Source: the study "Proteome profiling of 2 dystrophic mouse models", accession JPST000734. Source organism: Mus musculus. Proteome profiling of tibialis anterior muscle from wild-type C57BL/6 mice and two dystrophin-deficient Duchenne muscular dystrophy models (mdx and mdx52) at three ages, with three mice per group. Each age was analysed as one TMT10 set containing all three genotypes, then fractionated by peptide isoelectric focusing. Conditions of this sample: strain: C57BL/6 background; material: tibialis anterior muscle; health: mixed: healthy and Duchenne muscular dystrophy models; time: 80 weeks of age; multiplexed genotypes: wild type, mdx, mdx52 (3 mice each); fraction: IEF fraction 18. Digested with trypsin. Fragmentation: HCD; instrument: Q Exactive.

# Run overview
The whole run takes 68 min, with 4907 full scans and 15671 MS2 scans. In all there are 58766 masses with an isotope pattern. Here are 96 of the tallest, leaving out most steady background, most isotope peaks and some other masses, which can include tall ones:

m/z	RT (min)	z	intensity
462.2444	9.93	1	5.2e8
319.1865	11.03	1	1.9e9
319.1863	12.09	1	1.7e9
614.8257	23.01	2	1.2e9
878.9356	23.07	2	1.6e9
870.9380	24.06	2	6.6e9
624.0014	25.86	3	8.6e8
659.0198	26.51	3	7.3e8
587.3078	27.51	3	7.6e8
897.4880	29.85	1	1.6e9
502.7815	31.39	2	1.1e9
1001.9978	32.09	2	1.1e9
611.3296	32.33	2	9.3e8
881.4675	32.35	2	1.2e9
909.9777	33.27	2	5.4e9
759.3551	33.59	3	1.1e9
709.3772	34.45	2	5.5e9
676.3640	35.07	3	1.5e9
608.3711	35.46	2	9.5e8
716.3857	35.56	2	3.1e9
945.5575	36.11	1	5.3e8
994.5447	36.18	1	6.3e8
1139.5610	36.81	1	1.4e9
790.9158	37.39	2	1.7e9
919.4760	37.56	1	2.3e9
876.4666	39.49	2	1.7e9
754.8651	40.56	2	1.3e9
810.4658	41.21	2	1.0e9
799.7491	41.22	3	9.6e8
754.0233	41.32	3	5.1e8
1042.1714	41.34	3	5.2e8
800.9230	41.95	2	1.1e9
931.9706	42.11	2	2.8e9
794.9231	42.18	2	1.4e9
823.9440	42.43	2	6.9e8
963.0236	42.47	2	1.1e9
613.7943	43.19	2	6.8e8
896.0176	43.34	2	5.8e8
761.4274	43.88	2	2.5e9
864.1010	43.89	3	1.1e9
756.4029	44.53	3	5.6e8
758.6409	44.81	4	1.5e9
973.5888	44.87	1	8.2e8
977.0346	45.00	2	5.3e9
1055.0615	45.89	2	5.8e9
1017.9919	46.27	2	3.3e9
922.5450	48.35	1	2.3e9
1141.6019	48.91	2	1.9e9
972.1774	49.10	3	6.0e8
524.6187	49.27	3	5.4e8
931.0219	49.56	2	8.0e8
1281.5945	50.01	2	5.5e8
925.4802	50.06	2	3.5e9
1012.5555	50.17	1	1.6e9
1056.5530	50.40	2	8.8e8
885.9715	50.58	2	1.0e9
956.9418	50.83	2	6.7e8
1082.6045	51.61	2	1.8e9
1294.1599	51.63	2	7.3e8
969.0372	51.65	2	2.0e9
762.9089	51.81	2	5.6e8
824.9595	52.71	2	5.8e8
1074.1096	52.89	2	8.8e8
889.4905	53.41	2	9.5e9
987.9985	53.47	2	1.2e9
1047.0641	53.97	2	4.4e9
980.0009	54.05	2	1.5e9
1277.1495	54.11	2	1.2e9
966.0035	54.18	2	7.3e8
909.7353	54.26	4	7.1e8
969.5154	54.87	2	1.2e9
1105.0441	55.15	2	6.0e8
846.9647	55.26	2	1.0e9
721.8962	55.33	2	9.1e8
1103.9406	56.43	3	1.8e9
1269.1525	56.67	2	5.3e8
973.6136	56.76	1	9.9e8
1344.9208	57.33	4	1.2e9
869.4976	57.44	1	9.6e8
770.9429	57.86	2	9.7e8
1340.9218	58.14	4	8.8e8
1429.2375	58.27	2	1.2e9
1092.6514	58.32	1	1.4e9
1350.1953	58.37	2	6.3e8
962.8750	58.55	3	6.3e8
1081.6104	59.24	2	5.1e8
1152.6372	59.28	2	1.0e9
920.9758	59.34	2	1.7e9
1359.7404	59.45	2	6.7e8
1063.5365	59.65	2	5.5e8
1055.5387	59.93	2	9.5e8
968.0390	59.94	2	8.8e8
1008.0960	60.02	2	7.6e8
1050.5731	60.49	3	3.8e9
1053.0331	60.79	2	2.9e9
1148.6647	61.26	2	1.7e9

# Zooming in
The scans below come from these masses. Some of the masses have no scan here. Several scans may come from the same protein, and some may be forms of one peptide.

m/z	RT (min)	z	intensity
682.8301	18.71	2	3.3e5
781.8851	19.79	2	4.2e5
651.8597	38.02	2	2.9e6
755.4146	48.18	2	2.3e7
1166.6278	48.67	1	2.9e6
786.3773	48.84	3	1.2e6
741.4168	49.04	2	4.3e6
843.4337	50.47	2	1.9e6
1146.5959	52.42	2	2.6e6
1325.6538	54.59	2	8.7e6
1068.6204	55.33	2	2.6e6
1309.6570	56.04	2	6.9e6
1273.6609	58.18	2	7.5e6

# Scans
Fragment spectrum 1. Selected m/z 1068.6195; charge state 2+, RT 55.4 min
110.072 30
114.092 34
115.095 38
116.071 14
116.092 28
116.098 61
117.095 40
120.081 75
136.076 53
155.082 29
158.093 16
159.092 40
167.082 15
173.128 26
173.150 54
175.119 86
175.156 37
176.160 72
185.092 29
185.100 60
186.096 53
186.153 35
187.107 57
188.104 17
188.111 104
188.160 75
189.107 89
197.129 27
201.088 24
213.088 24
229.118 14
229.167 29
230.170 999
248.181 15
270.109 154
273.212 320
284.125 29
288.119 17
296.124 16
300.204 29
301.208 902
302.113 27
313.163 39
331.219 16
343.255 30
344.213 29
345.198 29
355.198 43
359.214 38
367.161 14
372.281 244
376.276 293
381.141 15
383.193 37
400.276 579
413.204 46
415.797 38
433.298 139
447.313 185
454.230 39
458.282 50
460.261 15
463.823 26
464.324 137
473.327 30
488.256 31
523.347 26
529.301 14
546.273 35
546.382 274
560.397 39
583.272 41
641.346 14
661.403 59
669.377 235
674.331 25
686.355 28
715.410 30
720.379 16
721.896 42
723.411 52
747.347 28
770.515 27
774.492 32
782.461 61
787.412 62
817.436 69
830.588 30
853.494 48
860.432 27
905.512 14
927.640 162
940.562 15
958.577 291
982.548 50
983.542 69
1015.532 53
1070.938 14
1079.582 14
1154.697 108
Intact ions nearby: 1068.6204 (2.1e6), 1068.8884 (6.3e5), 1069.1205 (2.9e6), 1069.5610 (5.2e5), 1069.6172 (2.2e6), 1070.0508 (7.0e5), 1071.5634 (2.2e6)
Peaks accounted for: 376.276 y1 +K(tmt) | 433.298 y2 +G | 546.382 y3 +L | 661.403 y4 +D | 774.492 y5 +L | 958.577 y7 +PS | 1154.697 y9 +PV | 301.208 b1 +(tmt)-A | 400.276 b2 +V | 669.377 b5 +PGD | 782.461 b6 +L | 853.494 b7 +A | 982.548 b8 +E | 940.562 y7-H2O | 273.212 a1 | 372.281 a2 | 155.082 int(PG) | 167.082 int(PS-H2O) | 185.092 int(PS) | 197.129 int(VP) | 201.088 int(AE) | 229.118 int(DL) | 270.109 int(PGD) | 383.193 int(PGDL) | 413.204 int(PSLD) | 454.230 int(PGDLA) | 583.272 int(PGDLAE) | 230.170 whole tag
Proposed peptide: (tmt)-AVPGDLAEPVPSLDLGK(tmt)
Confidence in the match: 0.99

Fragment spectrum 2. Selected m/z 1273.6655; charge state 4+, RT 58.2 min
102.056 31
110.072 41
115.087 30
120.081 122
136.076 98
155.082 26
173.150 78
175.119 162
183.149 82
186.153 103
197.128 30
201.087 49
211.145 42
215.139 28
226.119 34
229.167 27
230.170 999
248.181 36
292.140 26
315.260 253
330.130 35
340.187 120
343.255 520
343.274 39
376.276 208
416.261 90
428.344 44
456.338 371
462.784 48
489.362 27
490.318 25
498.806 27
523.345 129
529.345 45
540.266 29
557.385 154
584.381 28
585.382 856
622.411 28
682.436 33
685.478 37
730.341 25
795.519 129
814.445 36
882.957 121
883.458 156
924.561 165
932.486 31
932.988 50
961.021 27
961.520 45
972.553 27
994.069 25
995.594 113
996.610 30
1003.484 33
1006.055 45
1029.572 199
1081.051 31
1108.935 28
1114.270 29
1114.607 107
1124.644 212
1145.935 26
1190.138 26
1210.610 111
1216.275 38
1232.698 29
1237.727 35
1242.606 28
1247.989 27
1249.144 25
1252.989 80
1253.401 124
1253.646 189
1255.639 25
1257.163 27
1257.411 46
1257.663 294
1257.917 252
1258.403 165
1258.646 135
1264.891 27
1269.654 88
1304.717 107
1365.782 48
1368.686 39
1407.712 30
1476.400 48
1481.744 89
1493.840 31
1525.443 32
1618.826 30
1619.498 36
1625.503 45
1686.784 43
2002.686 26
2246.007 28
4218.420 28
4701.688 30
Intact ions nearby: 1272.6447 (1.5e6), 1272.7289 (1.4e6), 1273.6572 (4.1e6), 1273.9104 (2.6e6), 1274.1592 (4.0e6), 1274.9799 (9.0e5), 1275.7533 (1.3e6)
Peaks accounted for: 175.119 y1 +R | 416.261 y3 +LQ | 529.345 y4 +L | 972.553 y8 | 1029.572 y9 +G | 1242.606 y19²⁺ | 343.255 b1 +(tmt)-L | 456.338 b2 +L | 585.382 b3 +E | 682.436 b4 +P | 795.519 b5 +L | 924.561 b6 +E | 995.594 b7 +A | 1124.644 b8 +E | 1237.727 b9 +I | 1365.782 b10 +Q | 1493.840 b11 +Q | 1114.270 b23³⁺ | 1255.639 y11-NH3 | 1686.784 y15-CH4SO | 315.260 a1 | 428.344 a2 | 557.385 a3 | 1257.411 parent-CH4SO⁴⁺ | 330.130 int(EAE) | 340.187 int(LEP) | 540.266 int(PLEAE) | 102.056 imm(E) | 120.081 imm(F) | 230.170 whole tag | 1114.607 b23³⁺ isotope | 1257.663 parent-CH4SO⁴⁺ isotope | 1257.917 parent-CH4SO⁴⁺ 2nd isotope
Proposed peptide: (tmt)-LLEPLEAEIQQGVNLK(tmt)EEDFNK(tmt)DM(ox)SEDNEGTVNELLQR picked at isotope +1
Confidence in the match: 0.65
Other candidates: (tmt)-LLEPLEAEIQQGVN(deam)LK(tmt)EEDFNK(tmt)DM(ox)SEDNEGTVNELLQR, probability 0.25

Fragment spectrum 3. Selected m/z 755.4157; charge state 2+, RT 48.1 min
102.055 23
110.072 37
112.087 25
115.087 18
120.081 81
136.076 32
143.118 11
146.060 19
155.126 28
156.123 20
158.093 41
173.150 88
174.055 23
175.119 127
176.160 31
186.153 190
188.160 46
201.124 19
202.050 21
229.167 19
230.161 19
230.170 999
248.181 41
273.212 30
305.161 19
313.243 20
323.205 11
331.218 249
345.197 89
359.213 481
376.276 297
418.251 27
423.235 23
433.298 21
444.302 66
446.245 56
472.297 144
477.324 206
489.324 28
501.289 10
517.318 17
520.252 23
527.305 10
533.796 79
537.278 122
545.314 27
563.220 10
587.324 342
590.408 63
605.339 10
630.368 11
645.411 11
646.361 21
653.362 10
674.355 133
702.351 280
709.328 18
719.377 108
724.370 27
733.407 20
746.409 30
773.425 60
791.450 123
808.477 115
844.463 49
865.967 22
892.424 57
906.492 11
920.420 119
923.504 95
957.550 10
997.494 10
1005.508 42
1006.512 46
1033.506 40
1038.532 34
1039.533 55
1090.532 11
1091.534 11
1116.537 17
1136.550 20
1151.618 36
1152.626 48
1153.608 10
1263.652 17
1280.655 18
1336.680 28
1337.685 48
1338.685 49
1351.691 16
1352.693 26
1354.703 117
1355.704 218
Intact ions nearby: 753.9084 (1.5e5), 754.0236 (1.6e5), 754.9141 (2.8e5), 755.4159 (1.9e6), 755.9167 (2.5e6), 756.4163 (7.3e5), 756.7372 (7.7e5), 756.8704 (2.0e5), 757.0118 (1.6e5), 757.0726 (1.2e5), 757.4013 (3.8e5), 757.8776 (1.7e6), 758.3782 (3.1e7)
Peaks accounted for: 376.276 y1 +K(tmt) | 477.324 y2 +T | 590.408 y3 +L | 808.477 y4 +W(diox) | 923.504 y5 +D | 1038.532 y6 +D | 1151.618 y7 +L | 359.213 b1 +(tmt)-E | 472.297 b2 +L | 587.324 b3 +D | 702.351 b4 +D | 920.420 b5 +W(diox) | 1033.506 b6 +L | 791.450 y4-NH3 | 1116.537 b7-H2O | 331.218 a1 | 444.302 a2 | 674.355 a4 | 892.424 a5 | 1005.508 a6 | 746.409 parent-H2O²⁺ | 102.055 imm(E) | 230.170 whole tag | 1006.512 a6 isotope | 1152.626 y7 isotope
Proposed peptide: (tmt)-ELDDW(diox)LTK(tmt)
Confidence in the match: 0.90

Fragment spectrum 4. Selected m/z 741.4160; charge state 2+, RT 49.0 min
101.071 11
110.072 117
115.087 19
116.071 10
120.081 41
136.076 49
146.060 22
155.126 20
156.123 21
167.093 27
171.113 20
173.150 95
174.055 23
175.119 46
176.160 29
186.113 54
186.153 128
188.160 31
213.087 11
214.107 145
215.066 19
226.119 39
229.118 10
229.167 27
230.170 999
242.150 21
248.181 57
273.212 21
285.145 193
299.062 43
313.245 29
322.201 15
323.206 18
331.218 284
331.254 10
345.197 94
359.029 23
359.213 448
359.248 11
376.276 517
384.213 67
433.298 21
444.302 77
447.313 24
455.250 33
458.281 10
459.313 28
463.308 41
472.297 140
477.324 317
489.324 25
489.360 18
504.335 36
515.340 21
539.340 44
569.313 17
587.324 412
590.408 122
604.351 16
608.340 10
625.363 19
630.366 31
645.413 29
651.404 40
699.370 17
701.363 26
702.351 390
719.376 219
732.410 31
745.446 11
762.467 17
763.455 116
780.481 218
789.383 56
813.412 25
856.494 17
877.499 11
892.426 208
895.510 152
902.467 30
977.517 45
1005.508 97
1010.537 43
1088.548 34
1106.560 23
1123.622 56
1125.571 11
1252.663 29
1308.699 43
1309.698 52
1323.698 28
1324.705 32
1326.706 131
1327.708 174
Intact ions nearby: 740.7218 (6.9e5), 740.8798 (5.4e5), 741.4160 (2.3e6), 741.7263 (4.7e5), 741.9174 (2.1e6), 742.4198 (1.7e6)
Compared with scan 3, the neutral mass is about 28.00 Da lighter. The peaks in common include scan 3's b1, b2, b3, b4, y1, y2 and y3. Shifted by that mass: scan 3's b5 to 892.426, b6 to 1005.508, y4 to 780.481, y5 to 895.510, y6 to 1010.537.
Peaks accounted for: 376.276 y1 +K(tmt) | 477.324 y2 +T | 590.408 y3 +L | 780.481 y4 +W(kyn) | 895.510 y5 +D | 1010.537 y6 +D | 1123.622 y7 +L | 359.213 b1 +(tmt)-E | 472.297 b2 +L | 587.324 b3 +D | 702.351 b4 +D | 892.426 b5 +W(kyn) | 1005.508 b6 +L | 1106.560 b7 +T | 359.248 y1-NH3 | 459.313 y2-H2O | 762.467 y4-H2O | 763.455 y4-NH3 | 877.499 y5-H2O | 569.313 b3-H2O | 1088.548 b7-H2O | 331.218 a1 | 444.302 a2 | 977.517 a6 | 732.410 parent-H2O²⁺ | 229.118 int(LD) | 230.170 whole tag
Proposed peptide: (tmt)-ELDDW(kyn)LTK(tmt)
Confidence in the match: 0.90

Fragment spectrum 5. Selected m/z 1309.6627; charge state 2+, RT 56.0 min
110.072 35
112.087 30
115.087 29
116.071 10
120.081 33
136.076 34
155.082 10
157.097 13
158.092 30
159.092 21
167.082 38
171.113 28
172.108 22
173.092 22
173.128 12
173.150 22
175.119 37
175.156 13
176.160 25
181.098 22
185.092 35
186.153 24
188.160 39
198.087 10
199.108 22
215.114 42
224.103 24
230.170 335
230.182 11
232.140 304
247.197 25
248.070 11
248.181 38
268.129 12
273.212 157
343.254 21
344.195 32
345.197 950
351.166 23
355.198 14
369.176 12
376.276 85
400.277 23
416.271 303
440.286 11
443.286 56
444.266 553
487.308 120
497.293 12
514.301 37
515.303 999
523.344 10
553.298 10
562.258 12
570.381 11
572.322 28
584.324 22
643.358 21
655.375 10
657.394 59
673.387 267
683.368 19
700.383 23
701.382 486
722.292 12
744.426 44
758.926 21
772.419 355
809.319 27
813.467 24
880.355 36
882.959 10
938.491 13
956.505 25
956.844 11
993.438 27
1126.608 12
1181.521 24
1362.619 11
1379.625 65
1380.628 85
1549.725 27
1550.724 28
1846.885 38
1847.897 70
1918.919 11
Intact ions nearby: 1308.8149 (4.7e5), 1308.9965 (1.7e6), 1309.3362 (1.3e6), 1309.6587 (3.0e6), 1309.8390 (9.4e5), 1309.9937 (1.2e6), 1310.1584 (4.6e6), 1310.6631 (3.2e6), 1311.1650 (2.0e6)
Peaks accounted for: 175.119 y1 +R | 232.140 y2 +G | 562.258 y5 +SQD | 722.292 y6 +C(cam) | 809.319 y7 +S | 880.355 y8 +A | 993.438 y9 +I | 1181.521 y11 +ST | 1379.625 y13 +PT | 1549.725 y15 +GL | 1846.885 y18 +PSI | 345.197 b1 +(tmt)-D | 444.266 b2 +V | 515.303 b3 +A | 701.382 b4 +W | 772.419 b5 +A | 956.505 b7 +PS | 1126.608 b9 +IG | 158.092 y1-NH3 | 215.114 y2-NH3 | 497.293 b3-H2O | 683.368 b4-H2O | 938.491 b7-H2O | 416.271 a2 | 487.308 a3 | 673.387 a4 | 744.426 a5 | 157.097 int(PS-CO) | 167.082 int(PS-H2O) | 171.113 int(VA) | 181.098 int(PT-H2O) | 185.092 int(PS) | 199.108 int(PT) | 248.070 int(SC(cam)) | 355.198 int(PSIG) | 112.087 imm(R-NH3) | 159.092 imm(W) | 230.170 whole tag | 1380.628 y13 isotope | 1550.724 y15 isotope | 1847.897 y18 isotope
Proposed peptide: (tmt)-DVAWAPSIGLPTSTIASC(cam)SQDGR
Confidence in the match: 0.99

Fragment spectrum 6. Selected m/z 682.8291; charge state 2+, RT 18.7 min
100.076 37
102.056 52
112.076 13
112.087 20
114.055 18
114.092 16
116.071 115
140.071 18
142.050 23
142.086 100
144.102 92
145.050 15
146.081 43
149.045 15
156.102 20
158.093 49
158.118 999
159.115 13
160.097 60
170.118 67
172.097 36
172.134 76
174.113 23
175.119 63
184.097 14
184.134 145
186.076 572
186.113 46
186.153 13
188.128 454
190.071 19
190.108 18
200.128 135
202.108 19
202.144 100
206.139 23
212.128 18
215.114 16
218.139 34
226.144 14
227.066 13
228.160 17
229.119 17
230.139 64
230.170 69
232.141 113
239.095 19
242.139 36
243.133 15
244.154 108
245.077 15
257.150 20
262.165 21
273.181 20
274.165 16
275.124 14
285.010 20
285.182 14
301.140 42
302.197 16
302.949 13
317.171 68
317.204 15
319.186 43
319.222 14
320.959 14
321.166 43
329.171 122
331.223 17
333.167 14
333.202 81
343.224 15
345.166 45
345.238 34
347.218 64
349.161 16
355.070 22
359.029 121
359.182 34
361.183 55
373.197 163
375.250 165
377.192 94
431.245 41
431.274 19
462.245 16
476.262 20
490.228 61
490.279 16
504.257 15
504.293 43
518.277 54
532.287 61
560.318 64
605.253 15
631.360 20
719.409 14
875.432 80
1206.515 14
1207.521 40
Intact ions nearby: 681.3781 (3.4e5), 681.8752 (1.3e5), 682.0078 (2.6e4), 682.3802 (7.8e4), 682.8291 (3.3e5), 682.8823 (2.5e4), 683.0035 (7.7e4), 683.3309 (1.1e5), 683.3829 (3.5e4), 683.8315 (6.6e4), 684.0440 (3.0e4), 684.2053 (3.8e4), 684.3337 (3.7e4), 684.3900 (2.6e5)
Peaks accounted for: 175.119 y1 +R | 232.141 y2 +G | 361.183 y3 +E | 490.228 y4 +E | 605.253 y5 +D | 317.204 b1 +(tmt)-S | 431.245 b2 +N | 518.277 b3 +S | 631.360 b4 +L | 875.432 b6 +ED | 158.093 y1-NH3 | 215.114 y2-NH3 | 490.279 a3 | 102.056 imm(E) | 112.087 imm(R-NH3) | 230.170 whole tag
Proposed peptide: (tmt)-SNSLEDEEGR
Confidence in the match: 0.90

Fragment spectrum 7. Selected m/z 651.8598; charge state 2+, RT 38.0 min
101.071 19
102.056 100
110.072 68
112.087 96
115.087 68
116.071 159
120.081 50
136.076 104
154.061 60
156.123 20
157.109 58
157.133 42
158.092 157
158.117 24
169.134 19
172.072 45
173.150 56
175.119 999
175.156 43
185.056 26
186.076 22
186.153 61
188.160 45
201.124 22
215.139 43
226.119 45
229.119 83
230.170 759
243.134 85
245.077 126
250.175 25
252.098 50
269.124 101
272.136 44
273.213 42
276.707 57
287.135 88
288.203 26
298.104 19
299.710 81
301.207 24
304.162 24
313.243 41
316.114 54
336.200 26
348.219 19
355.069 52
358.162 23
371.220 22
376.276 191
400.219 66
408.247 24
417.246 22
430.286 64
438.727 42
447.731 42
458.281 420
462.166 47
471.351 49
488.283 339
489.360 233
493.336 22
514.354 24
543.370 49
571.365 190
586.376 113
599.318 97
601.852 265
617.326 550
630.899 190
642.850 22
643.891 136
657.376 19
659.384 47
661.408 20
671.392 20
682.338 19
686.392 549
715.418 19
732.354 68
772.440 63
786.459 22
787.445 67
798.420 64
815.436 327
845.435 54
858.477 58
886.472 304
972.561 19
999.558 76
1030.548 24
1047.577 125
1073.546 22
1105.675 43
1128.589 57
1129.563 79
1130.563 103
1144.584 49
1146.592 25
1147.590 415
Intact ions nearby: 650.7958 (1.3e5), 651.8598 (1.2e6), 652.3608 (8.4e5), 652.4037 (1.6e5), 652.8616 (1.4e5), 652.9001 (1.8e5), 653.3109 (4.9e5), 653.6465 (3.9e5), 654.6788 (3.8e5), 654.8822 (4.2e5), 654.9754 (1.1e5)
Peaks accounted for: 175.119 y1 +R | 304.162 y2 +E | 417.246 y3 +L | 488.283 y4 +A | 617.326 y5 +E | 732.354 y6 +D | 845.435 y7 +I | 458.281 b1 +(tmt)-K(succ) | 571.365 b2 +I | 686.392 b3 +D | 815.436 b4 +E | 886.472 b5 +A | 999.558 b6 +L | 1128.589 b7 +E | 157.109 y1-H2O | 158.092 y1-NH3 | 287.135 y2-NH3 | 400.219 y3-NH3 | 599.318 y5-H2O | 430.286 a1 | 543.370 a2 | 787.445 a4 | 858.477 a5 | 642.850 parent-H2O²⁺ | 201.124 int(ID-CO) | 215.139 int(LE-CO) | 229.119 int(ID) | 243.134 int(LE) | 245.077 int(DE) | 298.104 int(DEA-H2O) | 316.114 int(DEA) | 358.162 int(IDE) | 102.056 imm(E) | 112.087 imm(R-NH3) | 230.170 whole tag
Proposed peptide: (tmt)-K(succ)IDEALER
Confidence in the match: 0.90

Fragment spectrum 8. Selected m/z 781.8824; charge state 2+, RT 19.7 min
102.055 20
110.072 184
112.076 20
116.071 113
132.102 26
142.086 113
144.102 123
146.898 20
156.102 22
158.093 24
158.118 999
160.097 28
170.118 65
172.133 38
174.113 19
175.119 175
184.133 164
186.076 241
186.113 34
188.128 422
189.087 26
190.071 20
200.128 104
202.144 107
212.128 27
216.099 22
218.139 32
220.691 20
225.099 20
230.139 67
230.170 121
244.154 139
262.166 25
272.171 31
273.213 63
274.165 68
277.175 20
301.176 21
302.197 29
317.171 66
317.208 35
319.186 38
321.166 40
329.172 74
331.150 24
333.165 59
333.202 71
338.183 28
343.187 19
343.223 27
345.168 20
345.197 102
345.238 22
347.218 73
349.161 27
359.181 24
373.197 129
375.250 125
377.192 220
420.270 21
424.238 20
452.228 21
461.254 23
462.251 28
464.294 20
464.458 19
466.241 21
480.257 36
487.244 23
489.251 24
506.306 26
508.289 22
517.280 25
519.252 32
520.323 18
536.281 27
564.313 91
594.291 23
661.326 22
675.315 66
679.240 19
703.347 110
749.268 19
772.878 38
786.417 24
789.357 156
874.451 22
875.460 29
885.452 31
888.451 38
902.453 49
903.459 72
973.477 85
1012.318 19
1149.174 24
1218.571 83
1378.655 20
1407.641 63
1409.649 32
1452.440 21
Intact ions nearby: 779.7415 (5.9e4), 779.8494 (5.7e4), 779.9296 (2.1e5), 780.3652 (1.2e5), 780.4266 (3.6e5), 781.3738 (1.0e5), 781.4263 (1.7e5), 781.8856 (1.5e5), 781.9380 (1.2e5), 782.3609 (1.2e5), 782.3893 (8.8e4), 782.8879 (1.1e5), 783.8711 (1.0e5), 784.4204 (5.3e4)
Peaks accounted for: 175.119 y1 +R | 519.252 y4 +SQE | 661.326 y6 +AA | 888.451 y8 +NL | 1218.571 y12 | 345.197 b1 +(tmt)-D | 489.251 b3 +GS | 675.315 b5 +GE | 789.357 b6 +N | 973.477 b8 +LA | 158.093 y1-NH3 | 461.254 a3 | 772.878 parent-H2O²⁺ | 102.055 imm(E) | 230.170 whole tag
Proposed peptide: (tmt)-DGSGENLAASQER
Confidence in the match: 0.90

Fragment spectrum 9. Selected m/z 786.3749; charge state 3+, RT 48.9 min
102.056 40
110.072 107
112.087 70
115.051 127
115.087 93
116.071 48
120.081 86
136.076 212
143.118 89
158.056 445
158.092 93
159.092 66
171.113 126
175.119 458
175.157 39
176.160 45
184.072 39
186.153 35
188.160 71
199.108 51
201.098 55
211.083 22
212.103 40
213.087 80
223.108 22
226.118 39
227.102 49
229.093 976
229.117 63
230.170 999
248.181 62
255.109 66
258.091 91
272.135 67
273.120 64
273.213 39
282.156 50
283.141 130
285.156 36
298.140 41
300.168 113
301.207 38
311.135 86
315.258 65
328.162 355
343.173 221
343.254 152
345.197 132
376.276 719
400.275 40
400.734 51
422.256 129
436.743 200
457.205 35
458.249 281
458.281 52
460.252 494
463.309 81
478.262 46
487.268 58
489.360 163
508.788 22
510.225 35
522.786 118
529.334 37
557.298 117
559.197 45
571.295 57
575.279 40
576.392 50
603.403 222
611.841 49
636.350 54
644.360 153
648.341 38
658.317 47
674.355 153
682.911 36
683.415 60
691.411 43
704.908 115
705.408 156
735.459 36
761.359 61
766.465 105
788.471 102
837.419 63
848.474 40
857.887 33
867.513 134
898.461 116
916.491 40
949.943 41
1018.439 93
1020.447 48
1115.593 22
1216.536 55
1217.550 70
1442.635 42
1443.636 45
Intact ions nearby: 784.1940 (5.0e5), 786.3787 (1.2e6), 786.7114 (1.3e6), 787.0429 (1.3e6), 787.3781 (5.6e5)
Peaks accounted for: 175.119 y1 +R | 460.252 y4 +GLD | 575.279 y5 +D | 761.359 y6 +W | 1018.439 y8 +PC(cam) | 1216.536 y10 +PT | 1442.635 y12 +PE | 343.254 b1 +(tmt)-L | 529.334 b2 +W | 644.360 b3 +D | 400.734 b4²⁺ +R | 458.249 b5²⁺ +D | 571.295 b7²⁺ +PE | 158.092 y1-NH3 | 272.135 y2-H2O | 273.120 y2-NH3 | 898.461 b5-NH3 | 315.258 a1 | 559.197 int(PC(cam)WD) | 102.056 imm(E) | 112.087 imm(R-NH3) | 159.092 imm(W) | 230.170 whole tag | 1217.550 y10 isotope | 1443.636 y12 isotope
Proposed peptide: (tmt)-LWDRDPEPTPC(cam)WDGLDR
Confidence in the match: 0.99

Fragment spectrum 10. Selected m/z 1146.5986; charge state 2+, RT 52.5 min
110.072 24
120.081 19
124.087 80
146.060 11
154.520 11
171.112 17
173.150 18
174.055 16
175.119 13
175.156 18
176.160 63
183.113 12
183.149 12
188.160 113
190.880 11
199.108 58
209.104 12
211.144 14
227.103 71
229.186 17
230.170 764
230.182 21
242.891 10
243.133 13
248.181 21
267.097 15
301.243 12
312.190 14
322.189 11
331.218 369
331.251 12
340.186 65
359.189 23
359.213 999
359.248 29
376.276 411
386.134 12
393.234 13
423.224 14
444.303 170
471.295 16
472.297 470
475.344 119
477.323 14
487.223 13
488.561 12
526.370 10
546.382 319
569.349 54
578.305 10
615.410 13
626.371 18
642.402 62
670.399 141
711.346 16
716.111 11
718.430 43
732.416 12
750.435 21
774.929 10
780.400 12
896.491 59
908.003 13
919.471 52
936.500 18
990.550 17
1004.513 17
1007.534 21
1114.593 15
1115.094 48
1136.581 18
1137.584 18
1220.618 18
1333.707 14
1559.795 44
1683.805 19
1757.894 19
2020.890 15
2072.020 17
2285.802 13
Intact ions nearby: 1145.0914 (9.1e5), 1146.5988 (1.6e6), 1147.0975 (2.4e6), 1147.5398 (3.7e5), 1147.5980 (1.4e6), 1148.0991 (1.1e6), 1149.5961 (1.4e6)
Peaks accounted for: 376.276 y1 +K(tmt) | 475.344 y2 +V | 546.382 y3 +A | 718.430 y5 +GD | 936.500 y6 +W(diox) | 1007.534 y7 +A | 1136.581 y8 +E | 359.213 b1 +(tmt)-E | 472.297 b2 +L | 569.349 b3 +P | 670.399 b4 +T | 896.491 b6 +PE | 359.248 y1-NH3 | 919.471 y6-NH3 | 331.218 a1 | 444.303 a2 | 642.402 a4 | 1114.593 parent-CH4SO²⁺ | 1137.584 parent-H2O²⁺ | 171.112 int(AV) | 183.149 int(LP-CO) | 199.108 int(PT) | 211.144 int(LP) | 227.103 int(PE) | 243.133 int(EL) | 312.190 int(LPT) | 340.186 int(PEL) | 487.223 int(PELM(ox)) | 230.170 whole tag
Proposed peptide: (tmt)-ELPTPELM(ox)EAW(diox)GDAVK(tmt)
Confidence in the match: 0.90

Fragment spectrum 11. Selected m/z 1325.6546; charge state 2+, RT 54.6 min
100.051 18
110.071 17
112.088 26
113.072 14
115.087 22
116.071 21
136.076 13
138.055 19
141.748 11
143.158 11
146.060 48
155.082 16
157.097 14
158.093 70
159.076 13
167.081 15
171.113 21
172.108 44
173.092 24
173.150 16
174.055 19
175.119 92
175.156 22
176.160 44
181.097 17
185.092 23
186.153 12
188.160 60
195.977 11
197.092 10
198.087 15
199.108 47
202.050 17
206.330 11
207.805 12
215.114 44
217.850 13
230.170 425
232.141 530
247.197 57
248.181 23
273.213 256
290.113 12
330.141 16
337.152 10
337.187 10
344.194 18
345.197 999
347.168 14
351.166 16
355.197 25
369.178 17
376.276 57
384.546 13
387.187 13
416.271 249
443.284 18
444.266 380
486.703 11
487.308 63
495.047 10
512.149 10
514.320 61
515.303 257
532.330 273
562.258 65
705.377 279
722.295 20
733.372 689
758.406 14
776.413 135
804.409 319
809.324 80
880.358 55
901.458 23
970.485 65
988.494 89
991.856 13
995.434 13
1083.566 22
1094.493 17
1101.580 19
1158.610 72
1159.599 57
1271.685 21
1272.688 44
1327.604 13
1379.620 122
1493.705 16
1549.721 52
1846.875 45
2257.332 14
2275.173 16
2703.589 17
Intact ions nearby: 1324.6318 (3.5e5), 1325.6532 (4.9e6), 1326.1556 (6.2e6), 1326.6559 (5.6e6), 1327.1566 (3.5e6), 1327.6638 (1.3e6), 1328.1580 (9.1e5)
Relative to scan 5, the neutral mass is about 31.98 Da heavier. Recurring here: scan 5's y1, y2, y5, y6, y7, y8, y13 and y15. Moved by the same mass: that scan's b4 to 733.372, b5 to 804.409, b7 to 988.494, b9 to 1158.610.
Peaks accounted for: 175.119 y1 +R | 232.141 y2 +G | 347.168 y3 +D | 562.258 y5 +SQ | 722.295 y6 +C(cam) | 809.324 y7 +S | 880.358 y8 +A | 1094.493 y10 +TI | 1379.620 y13 +PTS | 1549.721 y15 +GL | 345.197 b1 +(tmt)-D | 444.266 b2 +V | 515.303 b3 +A | 733.372 b4 +W(diox) | 804.409 b5 +A | 901.458 b6 +P | 988.494 b7 +S | 1101.580 b8 +I | 1158.610 b9 +G | 1271.685 b10 +L | 158.093 y1-NH3 | 215.114 y2-NH3 | 330.141 y3-NH3 | 970.485 b7-H2O | 1083.566 b8-H2O | 416.271 a2 | 487.308 a3 | 705.377 a4 | 776.413 a5 | 157.097 int(PS-CO) | 159.076 int(AS) | 167.081 int(PS-H2O) | 171.113 int(VA) | 181.097 int(PT-H2O) | 185.092 int(PS) | 199.108 int(PT) | 290.113 int(AW(diox)) | 355.197 int(PSIG) | 387.187 int(PTST) | 112.088 imm(R-NH3) | 230.170 whole tag
Proposed peptide: (tmt)-DVAW(diox)APSIGLPTSTIASC(cam)SQDGR
Confidence in the match: 0.90

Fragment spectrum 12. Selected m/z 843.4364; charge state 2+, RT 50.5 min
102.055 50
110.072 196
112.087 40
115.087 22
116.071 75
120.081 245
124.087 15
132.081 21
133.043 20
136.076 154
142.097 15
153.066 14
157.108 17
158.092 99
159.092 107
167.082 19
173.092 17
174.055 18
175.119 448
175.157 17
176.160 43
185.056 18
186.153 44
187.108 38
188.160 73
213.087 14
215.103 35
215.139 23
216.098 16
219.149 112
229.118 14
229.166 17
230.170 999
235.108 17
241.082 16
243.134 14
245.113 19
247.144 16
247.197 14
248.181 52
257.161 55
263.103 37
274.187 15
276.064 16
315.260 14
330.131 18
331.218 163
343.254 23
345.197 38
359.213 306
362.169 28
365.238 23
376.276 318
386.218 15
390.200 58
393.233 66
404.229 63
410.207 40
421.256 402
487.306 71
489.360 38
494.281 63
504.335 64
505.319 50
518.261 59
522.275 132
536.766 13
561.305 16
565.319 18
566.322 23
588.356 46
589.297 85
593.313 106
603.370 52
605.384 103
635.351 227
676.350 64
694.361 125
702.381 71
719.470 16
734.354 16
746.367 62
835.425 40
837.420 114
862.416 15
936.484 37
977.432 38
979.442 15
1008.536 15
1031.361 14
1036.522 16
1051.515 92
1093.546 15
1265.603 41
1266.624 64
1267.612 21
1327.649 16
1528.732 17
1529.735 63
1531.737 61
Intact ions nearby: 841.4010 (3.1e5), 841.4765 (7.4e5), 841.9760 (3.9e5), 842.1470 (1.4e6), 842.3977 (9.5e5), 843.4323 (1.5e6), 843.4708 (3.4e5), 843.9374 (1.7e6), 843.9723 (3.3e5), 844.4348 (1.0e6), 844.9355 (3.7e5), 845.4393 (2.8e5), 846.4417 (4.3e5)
Peaks accounted for: 175.119 y1 +R | 274.187 y2 +V | 421.256 y3 +F | 635.351 y5 +VD | 1093.546 y9 | 1327.649 y11 +YA | 359.213 b1 +(tmt)-E | 522.275 b2 +Y | 593.313 b3 +A | 694.361 b4 +T | 837.420 b5 +E(me) | 936.484 b6 +V | 1051.515 b7 +D | 1265.603 b9 +VD | 157.108 y1-H2O | 158.092 y1-NH3 | 257.161 y2-NH3 | 404.229 y3-NH3 | 676.350 b4-H2O | 331.218 a1 | 494.281 a2 | 565.319 a3 | 173.092 int(AT) | 187.108 int(VD-CO) | 215.103 int(VD) | 215.139 int(E(me)V-CO) | 219.149 int(FV-CO) | 235.108 int(YA) | 243.134 int(E(me)V) | 245.113 int(TE(me)) | 247.144 int(FV) | 263.103 int(DF) | 330.131 int(DVD) | 362.169 int(VDF) | 102.055 imm(E) | 112.087 imm(R-NH3) | 120.081 imm(F) | 136.076 imm(Y) | 230.170 whole tag
Proposed peptide: (tmt)-EYATE(me)VDVDFVR
Confidence in the match: 0.90

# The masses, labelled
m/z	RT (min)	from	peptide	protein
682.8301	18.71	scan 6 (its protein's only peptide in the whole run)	(tmt)-SNSLEDEEGR	Trappc8 (rests on one peptide)
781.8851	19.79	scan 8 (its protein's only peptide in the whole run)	(tmt)-DGSGENLAASQER	Bltp3a (rests on one peptide)
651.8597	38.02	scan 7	(tmt)-K(succ)IDEALER	Dmd
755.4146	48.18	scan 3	(tmt)-ELDDW(diox)LTK(tmt)	Dmd
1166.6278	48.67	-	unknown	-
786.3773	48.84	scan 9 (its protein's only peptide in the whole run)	(tmt)-LWDRDPEPTPC(cam)WDGLDR	Rnf31 (rests on one peptide)
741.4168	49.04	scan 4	(tmt)-ELDDW(kyn)LTK(tmt)	Dmd
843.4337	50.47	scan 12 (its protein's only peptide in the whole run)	(tmt)-EYATE(me)VDVDFVR	Ap2b1 (or a close relative) (rests on one peptide)
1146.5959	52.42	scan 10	(tmt)-ELPTPELM(ox)EAW(diox)GDAVK(tmt)	C8b
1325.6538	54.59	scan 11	(tmt)-DVAW(diox)APSIGLPTSTIASC(cam)SQDGR	Sec13
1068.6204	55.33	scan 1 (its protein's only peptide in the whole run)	(tmt)-AVPGDLAEPVPSLDLGK(tmt)	Myoz3 (rests on one peptide)
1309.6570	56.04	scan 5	(tmt)-DVAWAPSIGLPTSTIASC(cam)SQDGR	Sec13
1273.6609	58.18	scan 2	(tmt)-LLEPLEAEIQQGVNLK(tmt)EEDFNK(tmt)DM(ox)SEDNEGTVNELLQR picked at isotope +1 (uncertain)	Dmd

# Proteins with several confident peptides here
- Scans 2, 3, 4 and 7: 3 peptides of Dystrophin (Dmd, P11531). These scans cover residues 461-468, 1795-1832 and 2921-2928 of its 3678 residues.